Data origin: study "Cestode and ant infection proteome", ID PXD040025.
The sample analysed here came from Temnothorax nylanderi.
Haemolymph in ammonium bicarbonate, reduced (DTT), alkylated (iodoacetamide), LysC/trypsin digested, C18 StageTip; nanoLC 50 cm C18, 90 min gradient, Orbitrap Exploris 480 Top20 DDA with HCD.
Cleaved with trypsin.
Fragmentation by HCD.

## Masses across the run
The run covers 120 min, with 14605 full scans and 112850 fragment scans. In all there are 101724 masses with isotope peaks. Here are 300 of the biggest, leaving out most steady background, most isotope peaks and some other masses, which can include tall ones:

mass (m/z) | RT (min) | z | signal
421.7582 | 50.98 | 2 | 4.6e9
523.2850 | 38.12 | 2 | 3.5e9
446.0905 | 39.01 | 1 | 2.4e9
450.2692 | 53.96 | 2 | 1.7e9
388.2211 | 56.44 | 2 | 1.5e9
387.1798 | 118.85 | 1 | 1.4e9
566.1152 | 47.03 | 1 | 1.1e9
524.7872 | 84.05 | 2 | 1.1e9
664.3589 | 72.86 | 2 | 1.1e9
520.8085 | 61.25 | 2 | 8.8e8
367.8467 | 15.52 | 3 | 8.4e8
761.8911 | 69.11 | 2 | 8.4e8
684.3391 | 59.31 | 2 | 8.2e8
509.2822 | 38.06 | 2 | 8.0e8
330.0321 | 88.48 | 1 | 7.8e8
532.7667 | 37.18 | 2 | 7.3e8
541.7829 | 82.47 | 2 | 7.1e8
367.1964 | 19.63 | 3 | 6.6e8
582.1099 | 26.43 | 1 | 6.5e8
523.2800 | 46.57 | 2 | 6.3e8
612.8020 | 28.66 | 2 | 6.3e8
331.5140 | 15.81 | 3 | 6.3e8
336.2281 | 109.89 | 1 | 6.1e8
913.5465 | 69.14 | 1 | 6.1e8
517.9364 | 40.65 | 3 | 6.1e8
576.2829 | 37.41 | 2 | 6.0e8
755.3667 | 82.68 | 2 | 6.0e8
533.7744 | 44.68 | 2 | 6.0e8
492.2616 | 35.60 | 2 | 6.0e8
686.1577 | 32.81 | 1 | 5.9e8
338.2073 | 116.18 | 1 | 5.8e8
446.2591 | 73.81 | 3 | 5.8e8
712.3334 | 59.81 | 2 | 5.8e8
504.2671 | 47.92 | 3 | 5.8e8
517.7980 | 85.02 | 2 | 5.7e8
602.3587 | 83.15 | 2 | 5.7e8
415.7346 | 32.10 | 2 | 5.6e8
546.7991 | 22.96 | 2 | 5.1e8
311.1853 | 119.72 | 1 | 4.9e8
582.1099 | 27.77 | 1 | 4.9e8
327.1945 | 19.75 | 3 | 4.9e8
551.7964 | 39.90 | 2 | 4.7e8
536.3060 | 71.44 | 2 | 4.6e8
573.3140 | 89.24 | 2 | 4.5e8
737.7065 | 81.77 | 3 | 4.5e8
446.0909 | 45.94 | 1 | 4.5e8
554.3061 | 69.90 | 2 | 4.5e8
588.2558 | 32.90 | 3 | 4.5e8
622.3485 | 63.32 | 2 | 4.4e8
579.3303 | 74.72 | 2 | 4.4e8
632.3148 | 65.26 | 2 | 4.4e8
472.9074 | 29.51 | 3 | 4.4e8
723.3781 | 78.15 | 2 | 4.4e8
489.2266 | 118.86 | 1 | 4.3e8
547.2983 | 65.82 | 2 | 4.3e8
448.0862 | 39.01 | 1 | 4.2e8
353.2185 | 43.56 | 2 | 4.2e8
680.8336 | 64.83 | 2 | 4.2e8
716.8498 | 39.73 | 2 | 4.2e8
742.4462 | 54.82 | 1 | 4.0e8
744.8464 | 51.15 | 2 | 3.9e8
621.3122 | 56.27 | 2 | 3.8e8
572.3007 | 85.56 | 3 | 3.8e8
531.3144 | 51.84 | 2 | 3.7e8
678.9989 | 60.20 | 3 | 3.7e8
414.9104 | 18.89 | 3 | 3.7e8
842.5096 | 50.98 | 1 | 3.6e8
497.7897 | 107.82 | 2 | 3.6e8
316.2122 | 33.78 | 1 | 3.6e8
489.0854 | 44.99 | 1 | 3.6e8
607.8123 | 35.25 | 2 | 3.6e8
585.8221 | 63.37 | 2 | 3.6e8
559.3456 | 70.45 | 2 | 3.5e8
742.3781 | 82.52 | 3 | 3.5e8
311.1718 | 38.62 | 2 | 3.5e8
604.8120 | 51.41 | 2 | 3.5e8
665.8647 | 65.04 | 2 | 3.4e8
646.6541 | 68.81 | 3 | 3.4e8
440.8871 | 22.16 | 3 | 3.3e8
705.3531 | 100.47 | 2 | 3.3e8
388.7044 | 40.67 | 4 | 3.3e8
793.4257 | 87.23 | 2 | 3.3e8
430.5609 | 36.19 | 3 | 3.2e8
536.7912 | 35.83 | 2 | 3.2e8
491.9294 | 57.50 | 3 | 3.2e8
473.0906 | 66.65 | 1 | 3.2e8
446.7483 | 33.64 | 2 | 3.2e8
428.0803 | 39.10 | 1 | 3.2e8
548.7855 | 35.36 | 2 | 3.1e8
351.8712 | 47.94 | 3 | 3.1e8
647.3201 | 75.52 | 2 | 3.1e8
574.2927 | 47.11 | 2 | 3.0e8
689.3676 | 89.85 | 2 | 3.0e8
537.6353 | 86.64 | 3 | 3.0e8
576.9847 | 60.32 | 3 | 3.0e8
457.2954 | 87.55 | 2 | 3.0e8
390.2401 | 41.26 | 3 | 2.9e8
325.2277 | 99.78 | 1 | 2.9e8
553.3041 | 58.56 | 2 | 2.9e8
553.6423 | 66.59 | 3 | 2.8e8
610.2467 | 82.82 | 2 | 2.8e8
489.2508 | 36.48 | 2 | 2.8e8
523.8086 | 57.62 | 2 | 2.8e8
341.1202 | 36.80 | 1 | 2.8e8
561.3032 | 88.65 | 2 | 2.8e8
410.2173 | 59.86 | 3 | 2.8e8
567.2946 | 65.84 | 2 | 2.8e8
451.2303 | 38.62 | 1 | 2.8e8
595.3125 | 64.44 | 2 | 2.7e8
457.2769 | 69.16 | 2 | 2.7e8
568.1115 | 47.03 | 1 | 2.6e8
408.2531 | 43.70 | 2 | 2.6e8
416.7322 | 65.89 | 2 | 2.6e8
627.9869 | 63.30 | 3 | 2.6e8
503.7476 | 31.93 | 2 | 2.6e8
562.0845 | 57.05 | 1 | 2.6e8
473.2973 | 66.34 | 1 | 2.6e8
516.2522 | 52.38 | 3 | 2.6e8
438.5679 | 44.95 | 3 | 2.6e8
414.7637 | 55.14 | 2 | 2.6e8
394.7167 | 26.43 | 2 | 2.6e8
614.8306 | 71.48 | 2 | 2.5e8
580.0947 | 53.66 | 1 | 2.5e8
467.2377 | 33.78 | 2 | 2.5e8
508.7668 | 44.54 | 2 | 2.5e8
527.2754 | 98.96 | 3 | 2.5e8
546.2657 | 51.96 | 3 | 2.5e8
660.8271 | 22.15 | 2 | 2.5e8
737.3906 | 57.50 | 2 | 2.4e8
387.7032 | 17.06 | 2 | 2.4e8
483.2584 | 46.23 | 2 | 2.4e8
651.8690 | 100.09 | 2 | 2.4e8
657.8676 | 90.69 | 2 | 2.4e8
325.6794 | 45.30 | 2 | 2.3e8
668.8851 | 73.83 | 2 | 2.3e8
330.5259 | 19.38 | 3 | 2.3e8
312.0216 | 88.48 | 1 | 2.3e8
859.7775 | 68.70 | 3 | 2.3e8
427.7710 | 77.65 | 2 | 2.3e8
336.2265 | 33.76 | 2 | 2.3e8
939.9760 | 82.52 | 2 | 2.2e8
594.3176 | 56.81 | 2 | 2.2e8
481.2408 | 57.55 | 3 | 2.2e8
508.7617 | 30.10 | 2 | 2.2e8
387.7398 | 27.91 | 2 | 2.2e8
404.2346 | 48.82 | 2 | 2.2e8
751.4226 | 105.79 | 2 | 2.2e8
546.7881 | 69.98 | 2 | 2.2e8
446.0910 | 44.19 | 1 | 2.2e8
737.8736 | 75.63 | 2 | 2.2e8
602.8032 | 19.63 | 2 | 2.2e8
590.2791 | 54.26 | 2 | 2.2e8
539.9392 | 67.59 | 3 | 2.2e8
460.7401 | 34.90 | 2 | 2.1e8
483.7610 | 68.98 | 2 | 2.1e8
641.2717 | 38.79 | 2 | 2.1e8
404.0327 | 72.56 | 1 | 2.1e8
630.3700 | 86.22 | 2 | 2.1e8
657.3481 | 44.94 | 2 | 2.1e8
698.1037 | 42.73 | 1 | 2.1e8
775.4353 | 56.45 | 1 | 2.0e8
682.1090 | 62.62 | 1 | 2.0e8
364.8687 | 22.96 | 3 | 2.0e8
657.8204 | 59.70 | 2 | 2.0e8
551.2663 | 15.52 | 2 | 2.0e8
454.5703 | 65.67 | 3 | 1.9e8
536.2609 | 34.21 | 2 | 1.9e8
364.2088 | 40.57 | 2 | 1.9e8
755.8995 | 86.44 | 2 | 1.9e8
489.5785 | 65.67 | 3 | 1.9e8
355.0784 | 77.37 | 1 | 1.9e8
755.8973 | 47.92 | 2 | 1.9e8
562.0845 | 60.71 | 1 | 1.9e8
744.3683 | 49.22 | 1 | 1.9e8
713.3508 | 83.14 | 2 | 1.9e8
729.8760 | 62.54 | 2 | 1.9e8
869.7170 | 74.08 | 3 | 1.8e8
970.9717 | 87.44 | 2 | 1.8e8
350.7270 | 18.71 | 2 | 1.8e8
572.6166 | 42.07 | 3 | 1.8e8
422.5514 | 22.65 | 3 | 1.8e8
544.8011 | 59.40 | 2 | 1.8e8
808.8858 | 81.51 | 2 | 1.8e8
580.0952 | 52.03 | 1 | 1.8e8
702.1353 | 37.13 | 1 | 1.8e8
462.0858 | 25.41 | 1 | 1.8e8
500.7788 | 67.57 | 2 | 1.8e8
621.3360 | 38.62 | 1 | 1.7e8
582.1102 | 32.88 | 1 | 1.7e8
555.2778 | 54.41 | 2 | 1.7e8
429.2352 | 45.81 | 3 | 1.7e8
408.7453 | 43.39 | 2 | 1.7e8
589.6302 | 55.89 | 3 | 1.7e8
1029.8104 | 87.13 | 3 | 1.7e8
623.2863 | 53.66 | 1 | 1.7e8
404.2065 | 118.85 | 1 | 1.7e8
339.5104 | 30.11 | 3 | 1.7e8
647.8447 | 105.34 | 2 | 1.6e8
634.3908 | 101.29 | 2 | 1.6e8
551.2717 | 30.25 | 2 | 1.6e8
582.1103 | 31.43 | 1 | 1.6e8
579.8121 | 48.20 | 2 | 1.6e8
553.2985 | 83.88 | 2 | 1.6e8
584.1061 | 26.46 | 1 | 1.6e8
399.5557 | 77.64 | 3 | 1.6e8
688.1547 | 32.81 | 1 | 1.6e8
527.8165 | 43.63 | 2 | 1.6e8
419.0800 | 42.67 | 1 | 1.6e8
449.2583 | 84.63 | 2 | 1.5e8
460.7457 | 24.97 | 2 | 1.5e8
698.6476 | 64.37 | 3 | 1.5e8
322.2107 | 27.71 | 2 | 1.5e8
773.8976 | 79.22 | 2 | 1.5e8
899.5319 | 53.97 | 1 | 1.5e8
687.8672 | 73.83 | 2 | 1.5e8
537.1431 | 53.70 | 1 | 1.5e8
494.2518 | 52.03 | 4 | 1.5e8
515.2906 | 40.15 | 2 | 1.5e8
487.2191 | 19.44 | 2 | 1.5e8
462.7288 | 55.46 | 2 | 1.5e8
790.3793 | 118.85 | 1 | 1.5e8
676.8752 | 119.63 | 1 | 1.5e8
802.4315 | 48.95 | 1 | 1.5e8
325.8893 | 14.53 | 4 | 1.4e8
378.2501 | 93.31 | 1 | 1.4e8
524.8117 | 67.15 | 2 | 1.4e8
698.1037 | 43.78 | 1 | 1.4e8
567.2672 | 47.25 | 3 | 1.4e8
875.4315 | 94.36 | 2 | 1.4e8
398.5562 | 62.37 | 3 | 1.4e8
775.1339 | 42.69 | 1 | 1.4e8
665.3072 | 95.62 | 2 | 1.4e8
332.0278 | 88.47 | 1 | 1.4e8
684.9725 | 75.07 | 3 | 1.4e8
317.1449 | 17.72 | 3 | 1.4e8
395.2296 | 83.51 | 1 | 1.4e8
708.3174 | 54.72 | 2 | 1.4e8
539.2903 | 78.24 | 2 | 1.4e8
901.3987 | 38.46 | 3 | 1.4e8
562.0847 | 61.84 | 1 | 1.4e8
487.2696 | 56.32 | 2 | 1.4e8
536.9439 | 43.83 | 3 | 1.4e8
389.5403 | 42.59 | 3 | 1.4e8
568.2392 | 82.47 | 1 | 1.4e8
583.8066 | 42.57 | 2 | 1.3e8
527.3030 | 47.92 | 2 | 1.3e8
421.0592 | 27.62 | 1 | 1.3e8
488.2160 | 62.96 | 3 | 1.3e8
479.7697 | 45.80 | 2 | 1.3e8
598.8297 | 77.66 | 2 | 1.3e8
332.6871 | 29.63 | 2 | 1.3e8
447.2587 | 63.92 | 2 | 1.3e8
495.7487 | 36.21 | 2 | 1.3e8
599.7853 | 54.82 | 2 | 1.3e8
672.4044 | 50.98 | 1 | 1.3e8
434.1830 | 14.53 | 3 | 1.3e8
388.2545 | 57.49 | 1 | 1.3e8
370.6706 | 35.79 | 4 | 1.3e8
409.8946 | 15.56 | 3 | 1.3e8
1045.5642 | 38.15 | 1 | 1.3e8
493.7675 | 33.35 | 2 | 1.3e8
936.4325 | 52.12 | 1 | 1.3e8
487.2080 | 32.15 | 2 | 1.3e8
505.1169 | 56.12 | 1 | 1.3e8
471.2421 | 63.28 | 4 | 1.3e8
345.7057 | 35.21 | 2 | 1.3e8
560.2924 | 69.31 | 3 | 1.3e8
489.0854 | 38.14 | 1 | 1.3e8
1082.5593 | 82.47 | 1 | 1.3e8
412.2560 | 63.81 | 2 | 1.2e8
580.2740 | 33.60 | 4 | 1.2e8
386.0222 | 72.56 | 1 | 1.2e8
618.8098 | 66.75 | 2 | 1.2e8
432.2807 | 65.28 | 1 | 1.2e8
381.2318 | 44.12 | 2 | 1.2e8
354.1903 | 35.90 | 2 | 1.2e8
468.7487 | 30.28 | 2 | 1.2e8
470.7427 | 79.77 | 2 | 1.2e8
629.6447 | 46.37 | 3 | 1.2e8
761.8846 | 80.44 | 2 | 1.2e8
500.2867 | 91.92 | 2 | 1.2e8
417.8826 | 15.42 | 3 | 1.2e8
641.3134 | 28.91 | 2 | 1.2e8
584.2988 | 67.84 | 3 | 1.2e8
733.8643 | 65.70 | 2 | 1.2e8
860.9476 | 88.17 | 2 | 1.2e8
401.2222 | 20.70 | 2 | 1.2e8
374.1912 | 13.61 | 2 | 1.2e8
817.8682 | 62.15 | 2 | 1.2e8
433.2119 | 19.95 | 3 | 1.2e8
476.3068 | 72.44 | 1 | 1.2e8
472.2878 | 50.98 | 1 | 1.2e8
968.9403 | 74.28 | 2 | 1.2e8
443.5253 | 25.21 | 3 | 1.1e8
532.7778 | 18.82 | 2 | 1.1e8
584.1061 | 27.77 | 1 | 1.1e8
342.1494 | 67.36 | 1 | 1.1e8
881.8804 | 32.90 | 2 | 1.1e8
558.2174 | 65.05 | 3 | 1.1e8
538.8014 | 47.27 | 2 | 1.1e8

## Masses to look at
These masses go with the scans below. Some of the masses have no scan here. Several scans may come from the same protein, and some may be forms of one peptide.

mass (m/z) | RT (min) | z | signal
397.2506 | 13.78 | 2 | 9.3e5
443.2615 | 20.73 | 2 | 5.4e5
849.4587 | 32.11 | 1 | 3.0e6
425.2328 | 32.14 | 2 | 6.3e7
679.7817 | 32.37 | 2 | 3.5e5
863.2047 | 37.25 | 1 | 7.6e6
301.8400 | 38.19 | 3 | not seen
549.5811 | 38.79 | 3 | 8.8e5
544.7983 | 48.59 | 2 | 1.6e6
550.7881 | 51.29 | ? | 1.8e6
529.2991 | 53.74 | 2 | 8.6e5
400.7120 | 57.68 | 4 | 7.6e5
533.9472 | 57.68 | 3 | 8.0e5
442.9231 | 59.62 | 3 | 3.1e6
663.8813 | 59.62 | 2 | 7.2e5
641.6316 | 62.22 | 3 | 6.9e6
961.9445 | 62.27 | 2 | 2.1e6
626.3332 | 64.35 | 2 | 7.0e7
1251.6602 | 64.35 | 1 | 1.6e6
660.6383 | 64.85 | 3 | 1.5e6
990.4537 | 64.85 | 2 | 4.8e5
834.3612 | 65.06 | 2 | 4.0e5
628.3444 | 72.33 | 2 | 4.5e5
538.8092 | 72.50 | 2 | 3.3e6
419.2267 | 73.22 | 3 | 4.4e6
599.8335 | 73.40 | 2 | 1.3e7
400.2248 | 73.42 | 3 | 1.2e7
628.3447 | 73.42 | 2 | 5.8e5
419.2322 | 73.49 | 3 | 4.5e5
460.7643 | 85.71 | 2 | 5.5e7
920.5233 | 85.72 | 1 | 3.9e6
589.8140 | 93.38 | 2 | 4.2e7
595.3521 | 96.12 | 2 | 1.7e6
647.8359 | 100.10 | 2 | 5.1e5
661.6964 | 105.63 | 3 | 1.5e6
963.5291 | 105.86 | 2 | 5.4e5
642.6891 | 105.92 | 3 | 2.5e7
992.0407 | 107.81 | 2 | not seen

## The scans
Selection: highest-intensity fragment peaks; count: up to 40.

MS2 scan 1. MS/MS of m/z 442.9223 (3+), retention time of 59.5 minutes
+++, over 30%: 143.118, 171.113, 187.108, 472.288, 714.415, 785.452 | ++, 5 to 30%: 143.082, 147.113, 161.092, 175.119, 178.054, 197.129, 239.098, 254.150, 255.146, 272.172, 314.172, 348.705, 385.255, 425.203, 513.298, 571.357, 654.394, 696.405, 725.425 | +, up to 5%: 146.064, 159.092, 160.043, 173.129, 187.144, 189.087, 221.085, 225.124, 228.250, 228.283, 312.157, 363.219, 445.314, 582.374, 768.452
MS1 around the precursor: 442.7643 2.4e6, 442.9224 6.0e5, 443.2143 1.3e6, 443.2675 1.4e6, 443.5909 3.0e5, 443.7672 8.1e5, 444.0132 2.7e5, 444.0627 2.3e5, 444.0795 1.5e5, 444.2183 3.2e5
Annotated peaks:
147.113  y1
159.092  W immonium
161.092  a2
189.087  b2
445.314  y4
513.298  y9²⁺
582.374  y5
768.452  y6
Proposed peptide: STLGSIWHGLKK
Chance of being right: 0.90

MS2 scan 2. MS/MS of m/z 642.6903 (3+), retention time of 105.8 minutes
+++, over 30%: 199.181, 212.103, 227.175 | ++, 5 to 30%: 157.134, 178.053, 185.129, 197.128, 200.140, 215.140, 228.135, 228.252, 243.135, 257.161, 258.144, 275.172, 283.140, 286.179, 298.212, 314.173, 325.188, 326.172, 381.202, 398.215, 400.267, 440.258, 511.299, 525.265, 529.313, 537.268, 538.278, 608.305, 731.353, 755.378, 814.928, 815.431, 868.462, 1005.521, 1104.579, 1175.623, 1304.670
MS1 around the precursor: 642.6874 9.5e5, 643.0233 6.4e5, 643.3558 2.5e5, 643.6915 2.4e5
Annotated peaks:
157.134  internal LA-CO
185.129  internal LA
199.181  a2
200.140  internal NI-CO
212.103  internal PN
215.140  internal IE-CO
227.175  b2
228.135  internal NI
243.135  internal IE
257.161  y2-H2O
258.144  y2-NH3
275.172  y2
283.140  internal APN
298.212  b3
314.173  internal IEA
325.188  internal PNI
525.265  internal PNIEA
537.268  y4
608.305  y5
755.378  y6
814.928  y14²⁺
815.431  y14²⁺ M+1
868.462  y7
1005.521  y8
1104.579  y9
1175.623  y10
1304.670  y11
Proposed peptide: LLAPNIEAVHLFAFDQK
Chance of being right: 0.99

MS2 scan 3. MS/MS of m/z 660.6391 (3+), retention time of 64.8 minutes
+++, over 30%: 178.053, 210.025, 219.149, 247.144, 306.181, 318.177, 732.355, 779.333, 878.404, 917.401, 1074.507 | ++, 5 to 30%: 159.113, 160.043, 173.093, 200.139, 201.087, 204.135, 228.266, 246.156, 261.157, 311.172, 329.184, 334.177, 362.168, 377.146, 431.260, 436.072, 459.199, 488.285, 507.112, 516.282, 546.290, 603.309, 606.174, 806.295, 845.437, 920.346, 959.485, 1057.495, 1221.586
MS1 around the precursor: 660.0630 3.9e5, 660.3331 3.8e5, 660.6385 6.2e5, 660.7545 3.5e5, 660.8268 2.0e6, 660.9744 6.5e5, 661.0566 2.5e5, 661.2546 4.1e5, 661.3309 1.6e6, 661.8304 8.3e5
Annotated peaks:
306.181  a2
334.177  b2
459.199  y7²⁺
516.282  b4-H2O
917.401  y7
Proposed peptide: (cam)-IYLSVGGNSDPYDEEHK
Chance of being right: 0.40

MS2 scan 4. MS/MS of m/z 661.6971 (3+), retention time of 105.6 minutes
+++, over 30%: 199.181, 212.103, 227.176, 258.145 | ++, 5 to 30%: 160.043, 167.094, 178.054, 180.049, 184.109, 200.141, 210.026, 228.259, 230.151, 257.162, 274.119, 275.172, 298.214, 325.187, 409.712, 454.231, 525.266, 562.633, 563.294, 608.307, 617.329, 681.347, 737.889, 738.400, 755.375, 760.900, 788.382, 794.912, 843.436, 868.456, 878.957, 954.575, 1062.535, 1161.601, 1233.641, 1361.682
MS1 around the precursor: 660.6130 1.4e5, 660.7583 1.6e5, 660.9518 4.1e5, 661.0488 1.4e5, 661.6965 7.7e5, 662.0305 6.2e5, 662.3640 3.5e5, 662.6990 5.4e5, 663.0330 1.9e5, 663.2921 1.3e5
Compared with scan 2, this peptide measures about 57.02 Da heavier. The peaks in common include scan 2's b2, b3, y2, y5, y6 and y7. Shifted by that mass, divided by the ion's charge: scan 2's y8 to 1062.535, y9 to 1161.601, y11 to 1361.682, y14²⁺ to 843.436.
Annotated peaks:
184.109  internal PN-CO
199.181  a2
212.103  internal PN
227.176  b2
257.162  y2-H2O
258.145  y2-NH3
275.172  y2
298.214  b3
325.187  internal PNI
454.231  internal PNIE
525.266  internal PNIEA
608.307  y5
681.347  y11²⁺
737.889  y12²⁺
755.375  y6
794.912  y13²⁺
843.436  y14²⁺
868.456  y7
878.957  y15²⁺
1062.535  y8
1161.601  y9
1361.682  y11
Proposed peptide: LLAPNIEAVH(cam)LFAFDQK
Chance of being right: 0.90

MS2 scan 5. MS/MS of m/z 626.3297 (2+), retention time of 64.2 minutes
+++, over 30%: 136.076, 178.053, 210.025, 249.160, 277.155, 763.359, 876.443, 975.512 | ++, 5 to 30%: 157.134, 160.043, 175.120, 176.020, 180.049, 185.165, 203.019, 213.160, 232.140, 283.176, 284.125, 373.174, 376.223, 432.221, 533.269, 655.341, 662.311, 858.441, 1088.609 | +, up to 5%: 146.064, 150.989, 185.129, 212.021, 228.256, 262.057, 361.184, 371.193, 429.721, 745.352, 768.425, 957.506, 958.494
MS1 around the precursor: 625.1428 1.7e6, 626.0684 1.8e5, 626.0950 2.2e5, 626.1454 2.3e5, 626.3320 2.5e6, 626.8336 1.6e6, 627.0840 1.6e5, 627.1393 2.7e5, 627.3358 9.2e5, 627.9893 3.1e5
Annotated peaks:
136.076  Y immonium
175.120  y1
185.165  internal LV-CO
213.160  internal LV
232.140  y2
249.160  a2
277.155  b2
361.184  y3
373.174  y7-H2O²⁺
376.223  b3
429.721  y8-H2O²⁺
432.221  y4
533.269  y5
662.311  y6
745.352  y7-H2O
763.359  y7
858.441  y8-H2O
876.443  y8
957.506  y9-H2O
958.494  y9-NH3
975.512  y9
Proposed peptide: YLVLTETAEGR
Chance of being right: 0.90

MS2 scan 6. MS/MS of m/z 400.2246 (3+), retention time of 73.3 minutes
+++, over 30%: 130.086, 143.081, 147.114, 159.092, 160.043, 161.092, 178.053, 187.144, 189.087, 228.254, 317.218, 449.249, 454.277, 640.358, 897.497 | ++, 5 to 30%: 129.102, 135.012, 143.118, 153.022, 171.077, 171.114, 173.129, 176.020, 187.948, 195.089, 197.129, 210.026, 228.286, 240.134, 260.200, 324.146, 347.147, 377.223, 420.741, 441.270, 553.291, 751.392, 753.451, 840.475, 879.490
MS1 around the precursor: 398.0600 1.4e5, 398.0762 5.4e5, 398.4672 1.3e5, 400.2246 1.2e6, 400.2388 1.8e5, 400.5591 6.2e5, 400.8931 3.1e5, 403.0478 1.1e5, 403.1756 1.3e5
Against scan 1, the neutral mass is about 128.09 Da lighter. Recurring here: scan 1's b2 and y1. Shifted by that mass, divided by the ion's charge: scan 1's y4 to 317.218 (y3 here), y5 to 454.277 (y4 here), y6 to 640.358 (y5 here), y9²⁺ to 449.249 (y8²⁺ here).
Annotated peaks:
129.102  y1-H2O
130.086  y1-NH3
143.118  internal LG-CO
147.114  y1
159.092  W immonium
161.092  a2
171.077  b2-H2O
171.114  internal LG
189.087  b2
195.089  internal HG
260.200  y2
317.218  y3
324.146  internal WH
377.223  y6²⁺
420.741  y7²⁺
449.249  y8²⁺
454.277  y4
640.358  y5
753.451  y6
840.475  y7
879.490  y8-H2O
897.497  y8
Proposed peptide: STLGSIWHGLK
Chance of being right: 0.99

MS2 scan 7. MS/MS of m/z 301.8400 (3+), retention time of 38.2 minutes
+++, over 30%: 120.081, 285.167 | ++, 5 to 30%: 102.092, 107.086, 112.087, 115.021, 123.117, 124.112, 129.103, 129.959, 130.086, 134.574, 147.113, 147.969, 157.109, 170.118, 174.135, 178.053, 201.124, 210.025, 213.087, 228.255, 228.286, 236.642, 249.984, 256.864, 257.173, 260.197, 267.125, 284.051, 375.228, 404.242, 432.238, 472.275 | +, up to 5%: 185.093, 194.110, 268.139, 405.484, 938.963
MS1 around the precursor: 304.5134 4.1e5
Annotated peaks:
112.087  R-NH3 immonium
120.081  F immonium
129.103  y1-H2O
130.086  y1-NH3
134.574  b2-NH3²⁺
147.113  y1
185.093  internal PD-CO
213.087  internal PD
236.642  y4²⁺
257.173  a2
260.197  y2
268.139  b2-NH3
285.167  b2
375.228  y3
404.242  a3
432.238  b3
472.275  y4
Proposed peptide: RQFPDLK
Chance of being right: 0.99

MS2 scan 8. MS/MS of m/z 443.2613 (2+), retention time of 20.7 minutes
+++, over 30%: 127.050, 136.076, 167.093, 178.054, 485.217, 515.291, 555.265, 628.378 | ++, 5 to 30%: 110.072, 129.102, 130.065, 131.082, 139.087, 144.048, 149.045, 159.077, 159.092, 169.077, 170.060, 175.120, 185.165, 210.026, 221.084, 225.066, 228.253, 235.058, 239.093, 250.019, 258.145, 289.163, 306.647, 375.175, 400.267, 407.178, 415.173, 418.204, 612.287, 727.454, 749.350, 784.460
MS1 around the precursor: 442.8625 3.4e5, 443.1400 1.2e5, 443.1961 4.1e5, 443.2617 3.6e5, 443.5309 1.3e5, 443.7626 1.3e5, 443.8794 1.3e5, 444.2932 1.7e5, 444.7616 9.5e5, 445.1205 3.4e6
Annotated peaks:
129.102  y1-H2O
131.082  a2
159.077  b2
258.145  b3
400.267  y3
515.291  y4
628.378  y5
727.454  y6
Proposed peptide: TGVIDRPK
Chance of being right: 0.99

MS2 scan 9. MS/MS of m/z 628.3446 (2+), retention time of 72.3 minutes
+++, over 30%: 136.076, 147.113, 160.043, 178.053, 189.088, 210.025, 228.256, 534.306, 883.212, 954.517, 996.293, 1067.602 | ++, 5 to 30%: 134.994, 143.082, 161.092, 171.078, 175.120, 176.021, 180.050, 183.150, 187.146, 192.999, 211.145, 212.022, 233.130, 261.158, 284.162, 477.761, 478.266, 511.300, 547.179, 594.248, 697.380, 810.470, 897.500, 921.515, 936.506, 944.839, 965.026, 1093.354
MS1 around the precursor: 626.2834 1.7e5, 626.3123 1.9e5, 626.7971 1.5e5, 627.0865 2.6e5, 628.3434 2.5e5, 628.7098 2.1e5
Relative to scan 6, the neutral mass is about 57.02 Da heavier. The peaks in common include that scan's b2 and y1. Moved by the same mass: that scan's y4 to 511.300, y5 to 697.380, y6 to 810.470, y7 to 897.500, y8 to 954.517.
Annotated peaks:
147.113  y1
161.092  a2
171.078  b2-H2O
189.088  b2
284.162  b3-H2O
477.761  y8²⁺
511.300  y4
534.306  y9²⁺
697.380  y5
810.470  y6
897.500  y7
936.506  y8-H2O
954.517  y8
1067.602  y9
Proposed peptide: STLGSIWH(cam)GLK
Chance of being right: 0.70

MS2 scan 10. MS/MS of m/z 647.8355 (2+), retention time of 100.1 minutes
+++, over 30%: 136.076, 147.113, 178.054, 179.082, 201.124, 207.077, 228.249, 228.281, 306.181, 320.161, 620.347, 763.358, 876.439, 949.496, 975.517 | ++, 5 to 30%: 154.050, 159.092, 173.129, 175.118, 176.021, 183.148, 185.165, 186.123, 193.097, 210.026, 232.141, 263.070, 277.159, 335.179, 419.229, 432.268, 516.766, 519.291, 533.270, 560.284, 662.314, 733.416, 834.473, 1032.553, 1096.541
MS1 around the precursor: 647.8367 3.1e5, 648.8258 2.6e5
Relative to scan 5, this peptide measures about 43.01 Da heavier. The peaks in common include scan 5's y1, y2, y5, y6, y7, y8 and y9. Moved by the same mass: scan 5's b2 to 320.161, b3 to 419.229.
Annotated peaks:
136.076  Y immonium
175.118  y1
179.082  a1
207.077  b1
232.141  y2
320.161  b2
419.229  b3
533.270  y5
662.314  y6
763.358  y7
876.439  y8
975.517  y9
Proposed peptide: (carb)-YLVLTETAEGR
Chance of being right: 0.85

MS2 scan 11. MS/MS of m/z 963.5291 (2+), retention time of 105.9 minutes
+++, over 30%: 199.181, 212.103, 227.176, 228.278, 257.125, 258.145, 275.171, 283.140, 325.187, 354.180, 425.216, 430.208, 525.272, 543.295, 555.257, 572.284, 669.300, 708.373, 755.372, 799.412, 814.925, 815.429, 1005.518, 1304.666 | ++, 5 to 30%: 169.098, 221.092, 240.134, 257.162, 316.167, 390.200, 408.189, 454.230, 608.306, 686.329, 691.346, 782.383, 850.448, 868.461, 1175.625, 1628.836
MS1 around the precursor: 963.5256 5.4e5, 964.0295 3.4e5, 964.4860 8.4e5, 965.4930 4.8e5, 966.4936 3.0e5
Same neutral mass as scan 2, at another charge and at about the same time. Shared peaks include scan 2's y2, y5, y6, y7, y8, y10, y11 and y14²⁺.
Annotated peaks:
199.181  a2
227.176  b2
257.162  y2-H2O
258.145  y2-NH3
275.171  y2
283.140  internal APN
325.187  internal PNI
390.200  y3
454.230  internal PNIE
525.272  internal PNIEA
608.306  y5
755.372  y6
814.925  y14²⁺
815.429  y14²⁺ M+1
850.448  y15²⁺
868.461  y7
1005.518  y8
1175.625  y10
1304.666  y11
1628.836  y14
Proposed peptide: LLAPNIEAVHLFAFDQK
Chance of being right: 0.99

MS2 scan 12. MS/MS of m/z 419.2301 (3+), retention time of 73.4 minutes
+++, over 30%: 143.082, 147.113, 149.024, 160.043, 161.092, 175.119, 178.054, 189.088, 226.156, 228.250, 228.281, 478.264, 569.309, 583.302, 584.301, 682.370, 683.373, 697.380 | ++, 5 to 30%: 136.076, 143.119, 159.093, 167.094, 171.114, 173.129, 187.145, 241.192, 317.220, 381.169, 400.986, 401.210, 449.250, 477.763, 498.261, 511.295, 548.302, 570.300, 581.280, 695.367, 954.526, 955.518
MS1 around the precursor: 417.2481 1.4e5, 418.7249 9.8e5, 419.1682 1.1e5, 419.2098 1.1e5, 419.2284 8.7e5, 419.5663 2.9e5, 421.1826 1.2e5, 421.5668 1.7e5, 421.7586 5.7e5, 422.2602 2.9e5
Relative to scan 6, the neutral mass is about 57.02 Da heavier. Shared peaks include that scan's b2, y1 and y3. Shifted by that mass, divided by the ion's charge: that scan's y4 to 511.295, y5 to 697.380, y7²⁺ to 449.250, y8 to 954.526, y8²⁺ to 477.763.
Annotated peaks:
147.113  y1
159.093  W immonium
161.092  a2
189.088  b2
317.220  y3
449.250  y7²⁺
477.763  y8²⁺
511.295  y4
581.280  internal SIWH(cam)
697.380  y5
954.526  y8
Proposed peptide: STLGSIWH(cam)GLK
Chance of being right: 0.75

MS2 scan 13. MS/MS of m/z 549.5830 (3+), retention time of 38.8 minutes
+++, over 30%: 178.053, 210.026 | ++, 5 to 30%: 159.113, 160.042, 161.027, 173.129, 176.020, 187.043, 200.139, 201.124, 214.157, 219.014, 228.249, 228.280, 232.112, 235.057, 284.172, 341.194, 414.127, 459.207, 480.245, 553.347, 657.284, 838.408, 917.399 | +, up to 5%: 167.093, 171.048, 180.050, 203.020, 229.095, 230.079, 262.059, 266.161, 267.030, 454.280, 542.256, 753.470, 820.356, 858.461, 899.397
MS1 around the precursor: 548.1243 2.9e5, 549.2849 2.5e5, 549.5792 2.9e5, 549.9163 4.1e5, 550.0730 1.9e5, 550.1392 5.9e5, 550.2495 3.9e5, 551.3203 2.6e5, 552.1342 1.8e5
Annotated peaks:
173.129  a2
201.124  b2
266.161  y2-H2O
284.172  y2
459.207  y7²⁺
542.256  y4
657.284  y5
820.356  y6
899.397  y7-H2O
917.399  y7
Proposed peptide: LSVGGNSDPYDEEHK
Chance of being right: 0.90

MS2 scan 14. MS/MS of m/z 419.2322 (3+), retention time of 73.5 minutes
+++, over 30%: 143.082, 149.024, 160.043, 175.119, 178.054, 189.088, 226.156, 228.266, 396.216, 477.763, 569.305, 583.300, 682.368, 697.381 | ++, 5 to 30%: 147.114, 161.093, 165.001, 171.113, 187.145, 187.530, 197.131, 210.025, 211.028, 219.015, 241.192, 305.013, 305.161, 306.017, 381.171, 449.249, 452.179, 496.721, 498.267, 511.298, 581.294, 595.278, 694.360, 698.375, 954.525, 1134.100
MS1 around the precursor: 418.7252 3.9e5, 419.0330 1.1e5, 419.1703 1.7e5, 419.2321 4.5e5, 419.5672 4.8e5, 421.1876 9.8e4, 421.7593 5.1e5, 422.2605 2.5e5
Relative to scan 6, the neutral mass is about 57.02 Da heavier. Shared peaks include scan 6's b2 and y1. Shifted by that mass, divided by the ion's charge: scan 6's y4 to 511.298, y5 to 697.381, y7²⁺ to 449.249, y8 to 954.525, y8²⁺ to 477.763.
Annotated peaks:
147.114  y1
161.093  a2
189.088  b2
449.249  y7²⁺
477.763  y8²⁺
511.298  y4
697.381  y5
954.525  y8
Proposed peptide: STLGSIWH(cam)GLK
Chance of being right: 0.70

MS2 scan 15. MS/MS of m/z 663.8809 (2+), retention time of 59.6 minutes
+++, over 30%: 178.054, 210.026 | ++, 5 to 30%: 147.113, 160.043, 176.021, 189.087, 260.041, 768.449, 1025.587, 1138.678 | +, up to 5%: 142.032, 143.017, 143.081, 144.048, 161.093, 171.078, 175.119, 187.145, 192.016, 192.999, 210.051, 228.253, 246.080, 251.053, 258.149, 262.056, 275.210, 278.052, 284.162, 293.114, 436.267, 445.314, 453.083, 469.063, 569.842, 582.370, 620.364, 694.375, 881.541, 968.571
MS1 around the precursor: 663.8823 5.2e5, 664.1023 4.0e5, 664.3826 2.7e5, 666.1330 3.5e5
The same neutral mass as scan 1, at another charge and at about the same time. The peaks in common include scan 1's b2, y1, y4, y5 and y6.
Annotated peaks:
147.113  y1
161.093  a2
171.078  b2-H2O
189.087  b2
275.210  y2
284.162  b3-H2O
436.267  internal HGLK
445.314  y4
569.842  y10²⁺
582.370  y5
620.364  y11²⁺
768.449  y6
881.541  y7
968.571  y8
1025.587  y9
1138.678  y10
Proposed peptide: STLGSIWHGLKK
Chance of being right: 0.99

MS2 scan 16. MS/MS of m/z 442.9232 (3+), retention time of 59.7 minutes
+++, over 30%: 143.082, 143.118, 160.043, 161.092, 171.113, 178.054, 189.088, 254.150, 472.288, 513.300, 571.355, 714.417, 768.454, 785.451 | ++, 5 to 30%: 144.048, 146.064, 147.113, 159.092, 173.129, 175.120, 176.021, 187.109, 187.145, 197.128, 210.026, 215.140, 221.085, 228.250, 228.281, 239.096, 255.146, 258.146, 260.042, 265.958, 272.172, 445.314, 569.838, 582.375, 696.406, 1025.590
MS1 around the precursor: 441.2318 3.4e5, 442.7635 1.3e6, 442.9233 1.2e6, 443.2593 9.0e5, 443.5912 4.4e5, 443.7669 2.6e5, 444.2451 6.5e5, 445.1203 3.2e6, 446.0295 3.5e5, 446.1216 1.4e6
Same neutral mass as scan 15, in a different charge state and at about the same time. Shared peaks include scan 15's b2, y1, y4, y5, y6, y9 and y10²⁺.
Annotated peaks:
147.113  y1
159.092  W immonium
161.092  a2
189.088  b2
258.146  internal LGS
445.314  y4
513.300  y9²⁺
569.838  y10²⁺
582.375  y5
768.454  y6
1025.590  y9
Proposed peptide: STLGSIWHGLKK
Chance of being right: 0.99

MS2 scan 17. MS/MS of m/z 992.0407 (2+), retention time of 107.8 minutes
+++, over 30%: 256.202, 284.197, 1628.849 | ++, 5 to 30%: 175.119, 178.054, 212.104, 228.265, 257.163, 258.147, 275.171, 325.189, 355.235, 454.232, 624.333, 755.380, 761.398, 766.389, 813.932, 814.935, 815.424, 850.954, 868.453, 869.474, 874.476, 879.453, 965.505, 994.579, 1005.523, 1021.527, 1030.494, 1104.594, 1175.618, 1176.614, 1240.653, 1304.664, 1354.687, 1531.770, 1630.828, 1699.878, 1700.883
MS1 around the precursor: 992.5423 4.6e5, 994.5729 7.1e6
Same neutral mass as scan 4, at another charge, but 2 min later. A modification may sit on another residue here, which would move the fragments between the two sites. The peaks in common include that scan's y2, y6 and y7.
Annotated peaks:
212.104  internal PN
256.202  a2
257.163  y2-H2O
258.147  y2-NH3
275.171  y2
284.197  b2
325.189  internal PNI
355.235  b3
454.232  internal PNIE
624.333  internal PNIEAV
755.380  y6
766.389  y13²⁺
814.935  y14²⁺
868.453  y7
1005.523  y8
1104.594  y9
1175.618  y10
1176.614  y10 M+1
1304.664  y11
1531.770  y13
1628.849  y14
1699.878  y15
1700.883  y15 M+1
Proposed peptide: (cam)-LLAPNIEAVHLFAFDQK
Chance of being right: 0.70

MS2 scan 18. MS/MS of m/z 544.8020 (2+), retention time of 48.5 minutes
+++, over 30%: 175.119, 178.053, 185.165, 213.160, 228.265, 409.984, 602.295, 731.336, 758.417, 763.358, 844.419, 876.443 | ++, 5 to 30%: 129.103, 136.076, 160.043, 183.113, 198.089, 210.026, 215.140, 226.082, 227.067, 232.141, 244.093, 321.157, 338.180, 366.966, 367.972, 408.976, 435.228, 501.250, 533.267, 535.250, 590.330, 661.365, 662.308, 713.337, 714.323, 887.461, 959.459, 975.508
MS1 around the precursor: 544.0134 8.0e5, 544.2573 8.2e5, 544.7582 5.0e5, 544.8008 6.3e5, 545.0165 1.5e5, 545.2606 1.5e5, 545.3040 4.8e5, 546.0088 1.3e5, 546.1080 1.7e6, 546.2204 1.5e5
Relative to scan 5, this peptide measures about 163.06 Da lighter. Shared peaks include that scan's y1, y2, y5, y6, y7, y8 and y9.
Annotated peaks:
175.119  y1
185.165  a2
213.160  b2
232.141  y2
533.267  y5
662.308  y6
763.358  y7
876.443  y8
975.508  y9
Proposed peptide: LVLTETAEGR
Chance of being right: 0.99

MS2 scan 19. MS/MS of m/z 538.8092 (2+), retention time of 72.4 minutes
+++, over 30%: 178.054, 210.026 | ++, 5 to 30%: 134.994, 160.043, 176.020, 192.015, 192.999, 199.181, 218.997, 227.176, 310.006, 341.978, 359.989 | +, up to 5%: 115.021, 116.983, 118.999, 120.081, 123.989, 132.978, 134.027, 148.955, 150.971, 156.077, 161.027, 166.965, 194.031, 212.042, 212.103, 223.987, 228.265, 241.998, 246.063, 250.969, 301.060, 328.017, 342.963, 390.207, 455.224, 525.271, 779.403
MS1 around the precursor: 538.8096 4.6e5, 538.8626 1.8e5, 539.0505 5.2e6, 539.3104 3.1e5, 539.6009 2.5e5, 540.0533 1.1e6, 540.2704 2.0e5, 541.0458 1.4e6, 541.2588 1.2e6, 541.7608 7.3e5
Relative to scan 11, this peptide measures about 849.44 Da lighter. The peaks in common include scan 11's b2. Moved by the same mass, divided by the ion's charge: that scan's y8 to 156.077 (y1 here), y11 to 455.224 (y4 here), y14 to 779.403 (y7 here), y14²⁺ to 390.207 (y7²⁺ here).
Annotated peaks:
156.077  y1
199.181  a2
227.176  b2
390.207  y7²⁺
455.224  y4
779.403  y7
Proposed peptide: LLAPNIEAVH
Chance of being right: 0.50

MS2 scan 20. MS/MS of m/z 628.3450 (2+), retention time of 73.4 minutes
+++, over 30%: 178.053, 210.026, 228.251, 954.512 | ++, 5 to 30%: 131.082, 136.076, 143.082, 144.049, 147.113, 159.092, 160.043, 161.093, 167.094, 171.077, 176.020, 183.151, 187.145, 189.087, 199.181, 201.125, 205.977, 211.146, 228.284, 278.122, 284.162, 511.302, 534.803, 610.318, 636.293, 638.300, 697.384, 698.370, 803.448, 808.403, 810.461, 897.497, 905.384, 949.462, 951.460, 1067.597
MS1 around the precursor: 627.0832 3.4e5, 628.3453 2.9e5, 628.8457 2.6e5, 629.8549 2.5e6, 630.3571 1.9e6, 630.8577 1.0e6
Against scan 6, the neutral mass is about 57.02 Da heavier. Shared peaks include scan 6's b2 and y1. Shifted by that mass: that scan's y4 to 511.302, y5 to 697.384, y6 to 810.461, y7 to 897.497, y8 to 954.512.
Annotated peaks:
147.113  y1
159.092  W immonium
161.093  a2
171.077  b2-H2O
189.087  b2
284.162  b3-H2O
511.302  y4
697.384  y5
810.461  y6
897.497  y7
954.512  y8
1067.597  y9
Proposed peptide: STLGSIWH(cam)GLK
Chance of being right: 0.70

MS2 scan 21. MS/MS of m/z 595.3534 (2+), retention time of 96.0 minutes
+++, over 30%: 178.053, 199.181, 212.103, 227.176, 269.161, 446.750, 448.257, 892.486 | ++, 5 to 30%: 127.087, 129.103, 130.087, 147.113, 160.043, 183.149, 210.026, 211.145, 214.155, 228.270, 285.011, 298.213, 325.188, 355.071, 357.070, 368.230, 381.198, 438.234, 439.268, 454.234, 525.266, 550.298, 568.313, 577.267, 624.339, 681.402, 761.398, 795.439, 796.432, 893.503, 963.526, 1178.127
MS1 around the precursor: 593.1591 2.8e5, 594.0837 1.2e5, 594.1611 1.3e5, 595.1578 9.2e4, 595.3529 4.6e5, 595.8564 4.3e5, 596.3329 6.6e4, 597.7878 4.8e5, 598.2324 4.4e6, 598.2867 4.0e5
Against scan 11, this peptide measures about 736.35 Da lighter. Shared peaks include that scan's b2. Moved by the same mass, divided by the ion's charge: scan 11's y8 to 269.161 (y2 here), y10 to 439.268 (y4 here), y11 to 568.313 (y5 here), y14 to 892.486 (y8 here), y14²⁺ to 446.750 (y8²⁺ here).
Annotated peaks:
199.181  a2
212.103  internal PN
227.176  b2
269.161  y2
298.213  b3
325.188  internal PNI
368.230  y3
438.234  y8-NH3²⁺
439.268  y4
446.750  y8²⁺
454.234  internal PNIE
525.266  internal PNIEA
550.298  y5-H2O
568.313  y5
624.339  internal PNIEAV
681.402  y6
795.439  y7
892.486  y8
963.526  y9
Proposed peptide: LLAPNIEAVHL
Chance of being right: 0.99

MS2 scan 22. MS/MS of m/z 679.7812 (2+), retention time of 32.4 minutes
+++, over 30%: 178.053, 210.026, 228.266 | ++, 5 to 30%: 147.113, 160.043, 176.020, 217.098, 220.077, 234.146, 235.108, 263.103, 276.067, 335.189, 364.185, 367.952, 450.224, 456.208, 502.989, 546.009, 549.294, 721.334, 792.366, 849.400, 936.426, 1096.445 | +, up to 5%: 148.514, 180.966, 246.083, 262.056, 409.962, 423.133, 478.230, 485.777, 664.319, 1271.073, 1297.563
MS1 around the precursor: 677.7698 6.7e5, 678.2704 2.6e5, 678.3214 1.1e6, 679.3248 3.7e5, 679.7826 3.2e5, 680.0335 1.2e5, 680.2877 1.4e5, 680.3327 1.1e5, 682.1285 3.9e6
Annotated peaks:
147.113  y1
234.146  y2
235.108  a2
263.103  b2
335.189  y3
423.133  b3
450.224  y4
549.294  y5
664.319  y6
721.334  y7
792.366  y8
849.400  y9
936.426  y10
1096.445  y11
Proposed peptide: FDC(cam)SGAGDVDTSK
Chance of being right: 0.99

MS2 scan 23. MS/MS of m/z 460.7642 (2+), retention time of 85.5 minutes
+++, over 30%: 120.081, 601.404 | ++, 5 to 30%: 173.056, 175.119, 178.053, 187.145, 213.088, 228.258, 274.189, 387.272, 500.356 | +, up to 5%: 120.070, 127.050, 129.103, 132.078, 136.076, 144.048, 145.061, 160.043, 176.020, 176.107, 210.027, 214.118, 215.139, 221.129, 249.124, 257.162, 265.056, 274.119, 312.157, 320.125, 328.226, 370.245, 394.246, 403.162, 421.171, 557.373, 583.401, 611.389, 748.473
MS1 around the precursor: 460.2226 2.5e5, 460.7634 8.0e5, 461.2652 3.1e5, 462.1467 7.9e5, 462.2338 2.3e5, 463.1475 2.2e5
Annotated peaks:
120.081  F immonium
145.061  a2
173.056  b2
175.119  y1
187.145  internal TI-CO
215.139  internal TI
221.129  internal FT-CO
249.124  internal FT
257.162  y2-NH3
274.189  y2
320.125  b3
328.226  internal TIL
370.245  y3-NH3
387.272  y3
394.246  y7-H2O²⁺
403.162  b4-H2O
421.171  b4
500.356  y4
601.404  y5
748.473  y6
Proposed peptide: DGFTILVR
Chance of being right: 0.99

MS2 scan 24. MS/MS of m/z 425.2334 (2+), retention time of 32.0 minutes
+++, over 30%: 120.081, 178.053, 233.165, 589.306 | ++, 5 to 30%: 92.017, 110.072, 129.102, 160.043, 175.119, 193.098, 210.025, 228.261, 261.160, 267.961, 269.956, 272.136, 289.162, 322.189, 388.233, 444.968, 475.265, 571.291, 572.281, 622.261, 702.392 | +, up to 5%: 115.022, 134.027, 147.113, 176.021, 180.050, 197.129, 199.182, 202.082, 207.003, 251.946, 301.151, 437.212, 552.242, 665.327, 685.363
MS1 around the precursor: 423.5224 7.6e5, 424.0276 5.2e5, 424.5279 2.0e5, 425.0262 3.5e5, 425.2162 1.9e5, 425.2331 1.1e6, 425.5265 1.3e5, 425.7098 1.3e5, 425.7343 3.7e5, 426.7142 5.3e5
Annotated peaks:
120.081  F immonium
175.119  y1
202.082  internal NS
233.165  a2
261.160  b2
272.136  y2-NH3
289.162  y2
301.151  internal NSV
388.233  y3
475.265  y4
571.291  y5-H2O
572.281  y5-NH3
589.306  y5
685.363  y6-NH3
702.392  y6
Proposed peptide: FINSVNR
Chance of being right: 0.99

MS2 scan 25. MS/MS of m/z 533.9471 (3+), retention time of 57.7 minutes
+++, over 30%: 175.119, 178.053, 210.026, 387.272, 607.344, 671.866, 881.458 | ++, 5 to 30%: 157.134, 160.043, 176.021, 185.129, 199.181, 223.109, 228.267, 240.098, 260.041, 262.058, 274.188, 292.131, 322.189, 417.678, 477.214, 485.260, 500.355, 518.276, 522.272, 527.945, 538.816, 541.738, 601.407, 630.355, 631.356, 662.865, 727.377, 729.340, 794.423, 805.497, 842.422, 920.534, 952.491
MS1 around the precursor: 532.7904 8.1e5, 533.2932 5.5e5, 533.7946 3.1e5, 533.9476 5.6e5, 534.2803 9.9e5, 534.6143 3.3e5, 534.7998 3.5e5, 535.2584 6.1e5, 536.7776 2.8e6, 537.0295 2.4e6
Against scan 23, the neutral mass is about 679.31 Da heavier. Recurring here: that scan's y1, y2, y3, y4 and y5.
Annotated peaks:
175.119  y1
240.098  b2-H2O
274.188  y2
387.272  y3
417.678  b7-H2O²⁺
500.355  y4
527.945  precursor-H2O³⁺
538.816  y9²⁺
541.738  b9-H2O²⁺
601.407  y5
607.344  y10²⁺
662.865  y11-H2O²⁺
671.866  y11²⁺
727.377  y12-NH3²⁺
805.497  y7
Proposed peptide: EQEHRDGFTILVR
Chance of being right: 0.99

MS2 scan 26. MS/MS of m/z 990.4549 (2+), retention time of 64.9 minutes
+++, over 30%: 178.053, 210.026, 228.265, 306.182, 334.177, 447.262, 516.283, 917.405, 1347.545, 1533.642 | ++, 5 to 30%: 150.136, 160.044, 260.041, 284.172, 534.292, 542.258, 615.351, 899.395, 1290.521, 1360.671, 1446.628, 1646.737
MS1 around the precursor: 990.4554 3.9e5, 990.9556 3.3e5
Compared with scan 13, the neutral mass is about 333.17 Da heavier. Recurring here: that scan's y2, y4 and y7. Shifted by that mass: that scan's b2 to 534.292 (b4 here).
Annotated peaks:
284.172  y2
306.182  a2
334.177  b2
447.262  b3
516.283  b4-H2O
534.292  b4
542.258  y4
615.351  b5-H2O
899.395  y7-H2O
917.405  y7
1290.521  y11
1347.545  y12
1446.628  y13
1533.642  y14
1646.737  y15
Proposed peptide: (cam)-IYLSVGGNSDPYDEEHK
Chance of being right: 0.70

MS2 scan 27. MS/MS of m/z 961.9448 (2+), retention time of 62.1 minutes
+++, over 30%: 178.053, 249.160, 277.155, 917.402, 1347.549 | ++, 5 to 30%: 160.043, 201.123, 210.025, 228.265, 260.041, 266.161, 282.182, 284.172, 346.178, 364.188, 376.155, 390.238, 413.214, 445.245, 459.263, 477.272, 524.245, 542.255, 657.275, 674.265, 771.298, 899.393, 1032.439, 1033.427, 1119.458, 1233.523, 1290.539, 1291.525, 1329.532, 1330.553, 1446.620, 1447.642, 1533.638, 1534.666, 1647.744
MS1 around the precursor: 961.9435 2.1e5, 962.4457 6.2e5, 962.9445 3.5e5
Relative to scan 13, this peptide measures about 276.15 Da heavier. Recurring here: that scan's y2, y4, y5 and y7. Moved by the same mass: that scan's b2 to 477.272 (b4 here).
Annotated peaks:
201.123  internal LS
249.160  a2
266.161  y2-H2O
277.155  b2
284.172  y2
346.178  internal YLS-H2O
364.188  internal YLS
390.238  b3
413.214  y3
459.263  b4-H2O
477.272  b4
524.245  y4-H2O
542.255  y4
657.275  y5
674.265  y12²⁺
771.298  internal PYDEEH
899.393  y7-H2O
917.402  y7
1032.439  y8
1119.458  y9
1233.523  y10
1290.539  y11
1329.532  y12-H2O
1347.549  y12
1446.620  y13
1533.638  y14
Proposed peptide: IYLSVGGNSDPYDEEHK
Chance of being right: 0.99

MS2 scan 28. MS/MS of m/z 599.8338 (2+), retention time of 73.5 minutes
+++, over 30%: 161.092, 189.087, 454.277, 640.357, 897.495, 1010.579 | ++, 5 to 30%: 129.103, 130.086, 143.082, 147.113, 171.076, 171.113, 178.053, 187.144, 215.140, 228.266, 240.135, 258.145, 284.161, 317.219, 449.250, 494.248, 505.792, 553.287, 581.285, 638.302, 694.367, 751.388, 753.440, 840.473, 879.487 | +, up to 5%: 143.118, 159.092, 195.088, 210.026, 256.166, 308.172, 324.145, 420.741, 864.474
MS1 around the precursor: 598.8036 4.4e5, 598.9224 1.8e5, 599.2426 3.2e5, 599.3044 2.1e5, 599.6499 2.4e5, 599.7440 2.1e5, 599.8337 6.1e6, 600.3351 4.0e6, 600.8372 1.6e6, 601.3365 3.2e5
The same neutral mass as scan 6, at another charge and at about the same time. The peaks in common include scan 6's y3, y4, y5, y6, y7, y7²⁺, y8 and y8²⁺.
Annotated peaks:
129.103  y1-H2O
130.086  y1-NH3
143.118  internal LG-CO
147.113  y1
159.092  W immonium
161.092  a2
171.076  b2-H2O
171.113  internal LG
187.144  internal TL-CO
189.087  b2
195.088  internal HG
215.140  internal TL
240.135  internal LGS-H2O
258.145  internal LGS
284.161  b3-H2O
308.172  internal HGL
317.219  y3
324.145  internal WH
420.741  y7²⁺
449.250  y8²⁺
454.277  y4
494.248  internal IWHG
505.792  y9²⁺
640.357  y5
753.440  y6
840.473  y7
879.487  y8-H2O
897.495  y8
1010.579  y9
Proposed peptide: STLGSIWHGLK
Chance of being right: 0.99

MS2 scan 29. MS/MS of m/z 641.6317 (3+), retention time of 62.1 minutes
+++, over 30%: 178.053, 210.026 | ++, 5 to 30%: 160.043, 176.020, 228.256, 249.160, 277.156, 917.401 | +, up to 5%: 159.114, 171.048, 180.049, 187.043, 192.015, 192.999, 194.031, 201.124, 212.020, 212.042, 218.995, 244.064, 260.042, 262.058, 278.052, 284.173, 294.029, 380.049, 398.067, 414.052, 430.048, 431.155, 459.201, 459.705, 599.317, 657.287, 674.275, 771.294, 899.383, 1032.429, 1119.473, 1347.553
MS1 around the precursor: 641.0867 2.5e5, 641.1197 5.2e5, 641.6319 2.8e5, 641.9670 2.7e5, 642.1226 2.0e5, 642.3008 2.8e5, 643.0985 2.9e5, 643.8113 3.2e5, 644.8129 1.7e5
The same neutral mass as scan 27, at another charge and at about the same time. The peaks in common include that scan's b2, y2, y5, y7, y8, y9, y12 and y12²⁺.
Annotated peaks:
249.160  a2
277.156  b2
284.173  y2
459.201  y7²⁺
657.287  y5
674.275  y12²⁺
771.294  internal PYDEEH
899.383  y7-H2O
917.401  y7
1032.429  y8
1119.473  y9
1347.553  y12
Proposed peptide: IYLSVGGNSDPYDEEHK
Chance of being right: 0.90

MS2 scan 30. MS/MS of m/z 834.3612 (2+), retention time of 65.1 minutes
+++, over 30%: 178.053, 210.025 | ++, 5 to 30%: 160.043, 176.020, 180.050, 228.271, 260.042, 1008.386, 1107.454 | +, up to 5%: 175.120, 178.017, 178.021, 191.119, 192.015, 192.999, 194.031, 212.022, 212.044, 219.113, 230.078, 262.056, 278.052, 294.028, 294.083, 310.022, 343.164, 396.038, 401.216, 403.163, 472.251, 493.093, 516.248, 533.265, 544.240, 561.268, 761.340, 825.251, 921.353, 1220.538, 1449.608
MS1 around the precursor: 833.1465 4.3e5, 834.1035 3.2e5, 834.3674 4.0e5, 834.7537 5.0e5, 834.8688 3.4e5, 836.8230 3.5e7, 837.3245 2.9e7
Annotated peaks:
175.120  y1
191.119  a2
219.113  b2
401.216  y3
472.251  y4
544.240  b5-NH3
561.268  b5
921.353  y7
1008.386  y8
1107.454  y9
1220.538  y10
1449.608  y12
Proposed peptide: AFDNLVSC(cam)C(cam)EAPER
Chance of being right: 0.99

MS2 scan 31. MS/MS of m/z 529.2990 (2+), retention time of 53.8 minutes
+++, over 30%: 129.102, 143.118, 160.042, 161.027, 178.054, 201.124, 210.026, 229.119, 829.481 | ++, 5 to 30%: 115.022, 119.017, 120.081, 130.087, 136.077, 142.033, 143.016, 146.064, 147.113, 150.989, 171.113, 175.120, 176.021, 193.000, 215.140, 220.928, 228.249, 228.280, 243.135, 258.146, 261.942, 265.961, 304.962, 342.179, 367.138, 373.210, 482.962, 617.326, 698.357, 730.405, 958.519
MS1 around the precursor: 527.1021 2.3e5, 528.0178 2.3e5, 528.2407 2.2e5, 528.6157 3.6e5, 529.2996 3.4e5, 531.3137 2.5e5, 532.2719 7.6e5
Annotated peaks:
129.102  y1-H2O
130.087  y1-NH3
147.113  y1
201.124  a2
229.119  b2
258.146  y2-H2O
342.179  internal LNN
617.326  y5
730.405  y6
829.481  y7
958.519  y8
Proposed peptide: VEVLNNIEK
Chance of being right: 0.99

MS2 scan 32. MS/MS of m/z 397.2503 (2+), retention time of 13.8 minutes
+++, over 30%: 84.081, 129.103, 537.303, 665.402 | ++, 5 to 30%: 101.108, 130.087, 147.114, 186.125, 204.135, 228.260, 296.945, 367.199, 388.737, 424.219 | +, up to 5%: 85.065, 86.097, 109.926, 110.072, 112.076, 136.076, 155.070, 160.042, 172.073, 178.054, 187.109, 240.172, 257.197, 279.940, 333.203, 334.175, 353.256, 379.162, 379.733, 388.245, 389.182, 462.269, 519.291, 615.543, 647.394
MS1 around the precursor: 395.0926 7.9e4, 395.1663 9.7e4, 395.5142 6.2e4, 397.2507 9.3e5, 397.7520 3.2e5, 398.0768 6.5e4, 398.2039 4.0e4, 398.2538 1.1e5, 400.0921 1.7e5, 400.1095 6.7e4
Annotated peaks:
84.081  K-NH3 immonium
86.097  L/I immonium
101.108  a1
129.103  y1-H2O
130.087  y1-NH3
136.076  Y immonium
147.114  y1
186.125  y2-H2O
187.109  y2-NH3
204.135  y2
240.172  b2-NH3
257.197  b2
333.203  y6²⁺
334.175  internal LGY
353.256  b3-NH3
367.199  y3
388.245  precursor-H2O²⁺
388.737  precursor-NH3²⁺
424.219  y4
462.269  internal KLGY
537.303  y5
647.394  b6
665.402  y6
Proposed peptide: KKLGYGK
Chance of being right: 0.99

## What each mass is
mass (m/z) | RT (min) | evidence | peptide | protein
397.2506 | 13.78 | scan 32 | KKLGYGK | Chitinase-like protein Idgf4 isoform X1 (A0A6J1RFI2)
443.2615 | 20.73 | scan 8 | TGVIDRPK | Tripeptidyl-peptidase 2 (A0A6J1PNJ5)
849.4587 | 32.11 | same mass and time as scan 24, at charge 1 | FINSVNR | Chitinase-like protein Idgf4 isoform X1 (A0A6J1RFI2)
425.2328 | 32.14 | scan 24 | FINSVNR | Chitinase-like protein Idgf4 isoform X1 (A0A6J1RFI2)
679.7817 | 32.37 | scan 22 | FDC(cam)SGAGDVDTSK | Tripeptidyl-peptidase 2 (A0A6J1PNJ5)
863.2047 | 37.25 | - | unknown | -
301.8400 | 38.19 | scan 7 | RQFPDLK | Chitinase-like protein Idgf4 isoform X1 (A0A6J1RFI2)
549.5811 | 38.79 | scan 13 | LSVGGNSDPYDEEHK | Chitinase-like protein Idgf4 isoform X1 (A0A6J1RFI2)
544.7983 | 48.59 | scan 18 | LVLTETAEGR | Chitinase-like protein Idgf4 isoform X1 (A0A6J1RFI2)
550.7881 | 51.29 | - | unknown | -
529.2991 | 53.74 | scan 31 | VEVLNNIEK | Tripeptidyl-peptidase 2 (A0A6J1PNJ5)
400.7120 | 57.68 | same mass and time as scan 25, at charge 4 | EQEHRDGFTILVR | Chitinase-like protein Idgf4 isoform X1 (A0A6J1RFI2)
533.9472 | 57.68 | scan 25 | EQEHRDGFTILVR | Chitinase-like protein Idgf4 isoform X1 (A0A6J1RFI2)
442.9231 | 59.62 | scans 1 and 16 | STLGSIWHGLKK | Chitinase-like protein Idgf4 isoform X1 (A0A6J1RFI2)
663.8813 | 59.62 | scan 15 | STLGSIWHGLKK | Chitinase-like protein Idgf4 isoform X1 (A0A6J1RFI2)
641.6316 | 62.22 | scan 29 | IYLSVGGNSDPYDEEHK | Chitinase-like protein Idgf4 isoform X1 (A0A6J1RFI2)
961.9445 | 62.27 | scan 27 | IYLSVGGNSDPYDEEHK | Chitinase-like protein Idgf4 isoform X1 (A0A6J1RFI2)
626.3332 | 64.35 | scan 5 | YLVLTETAEGR | Chitinase-like protein Idgf4 isoform X1 (A0A6J1RFI2)
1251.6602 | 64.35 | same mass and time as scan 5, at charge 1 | YLVLTETAEGR | Chitinase-like protein Idgf4 isoform X1 (A0A6J1RFI2)
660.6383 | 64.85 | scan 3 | (cam)-IYLSVGGNSDPYDEEHK (only a guess) | Chitinase-like protein Idgf4 isoform X1 (A0A6J1RFI2), if the peptide is right
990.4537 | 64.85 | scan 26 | (cam)-IYLSVGGNSDPYDEEHK (uncertain) | Chitinase-like protein Idgf4 isoform X1 (A0A6J1RFI2), if the peptide is right
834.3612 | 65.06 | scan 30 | AFDNLVSC(cam)C(cam)EAPER | Tripeptidyl-peptidase 2 (A0A6J1PNJ5)
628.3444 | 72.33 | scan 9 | STLGSIWH(cam)GLK (uncertain) | Chitinase-like protein Idgf4 isoform X1 (A0A6J1RFI2), if the peptide is right
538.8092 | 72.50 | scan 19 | LLAPNIEAVH (uncertain) | Chitinase-like protein Idgf4 isoform X1 (A0A6J1RFI2), if the peptide is right
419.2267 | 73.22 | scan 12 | STLGSIWH(cam)GLK (uncertain) | Chitinase-like protein Idgf4 isoform X1 (A0A6J1RFI2), if the peptide is right
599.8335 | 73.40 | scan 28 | STLGSIWHGLK | Chitinase-like protein Idgf4 isoform X1 (A0A6J1RFI2)
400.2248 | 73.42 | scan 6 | STLGSIWHGLK | Chitinase-like protein Idgf4 isoform X1 (A0A6J1RFI2)
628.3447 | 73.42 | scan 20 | STLGSIWH(cam)GLK (uncertain) | Chitinase-like protein Idgf4 isoform X1 (A0A6J1RFI2), if the peptide is right
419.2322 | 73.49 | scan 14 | STLGSIWH(cam)GLK (uncertain) | Chitinase-like protein Idgf4 isoform X1 (A0A6J1RFI2), if the peptide is right
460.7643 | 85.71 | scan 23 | DGFTILVR | Chitinase-like protein Idgf4 isoform X1 (A0A6J1RFI2)
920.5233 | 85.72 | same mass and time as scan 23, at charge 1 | DGFTILVR | Chitinase-like protein Idgf4 isoform X1 (A0A6J1RFI2)
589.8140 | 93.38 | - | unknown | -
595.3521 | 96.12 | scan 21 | LLAPNIEAVHL | Chitinase-like protein Idgf4 isoform X1 (A0A6J1RFI2)
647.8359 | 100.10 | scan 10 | (carb)-YLVLTETAEGR | Chitinase-like protein Idgf4 isoform X1 (A0A6J1RFI2)
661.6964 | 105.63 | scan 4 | LLAPNIEAVH(cam)LFAFDQK | Chitinase-like protein Idgf4 isoform X1 (A0A6J1RFI2)
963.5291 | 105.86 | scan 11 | LLAPNIEAVHLFAFDQK | Chitinase-like protein Idgf4 isoform X1 (A0A6J1RFI2)
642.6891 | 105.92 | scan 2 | LLAPNIEAVHLFAFDQK | Chitinase-like protein Idgf4 isoform X1 (A0A6J1RFI2)
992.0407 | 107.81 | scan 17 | (cam)-LLAPNIEAVHLFAFDQK (uncertain) | Chitinase-like protein Idgf4 isoform X1 (A0A6J1RFI2), if the peptide is right

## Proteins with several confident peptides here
- Scans 1, 2, 4, 5, 6, 7, 10, 11, 13, 15, 16, 18, 21, 23, 24, 25, 27, 28, 29 and 32: 13 peptides of Chitinase-like protein Idgf4 isoform X1 (LOC112468217, A0A6J1RFI2, Temnothorax curvispinosus). These scans cover residues 148-182, 185-191, 217-234, 240-252 and 283-299 of its 498 residues. Scans 3, 9, 12, 14, 17, 19, 20 and 26 may belong here too.
- Scans 8, 22, 30 and 31: 4 peptides of Tripeptidyl-peptidase 2 (LOC112453893, A0A6J1PNJ5, Temnothorax curvispinosus). These scans cover residues 67-79, 178-186, 510-523 and 543-550 of its 2246 residues.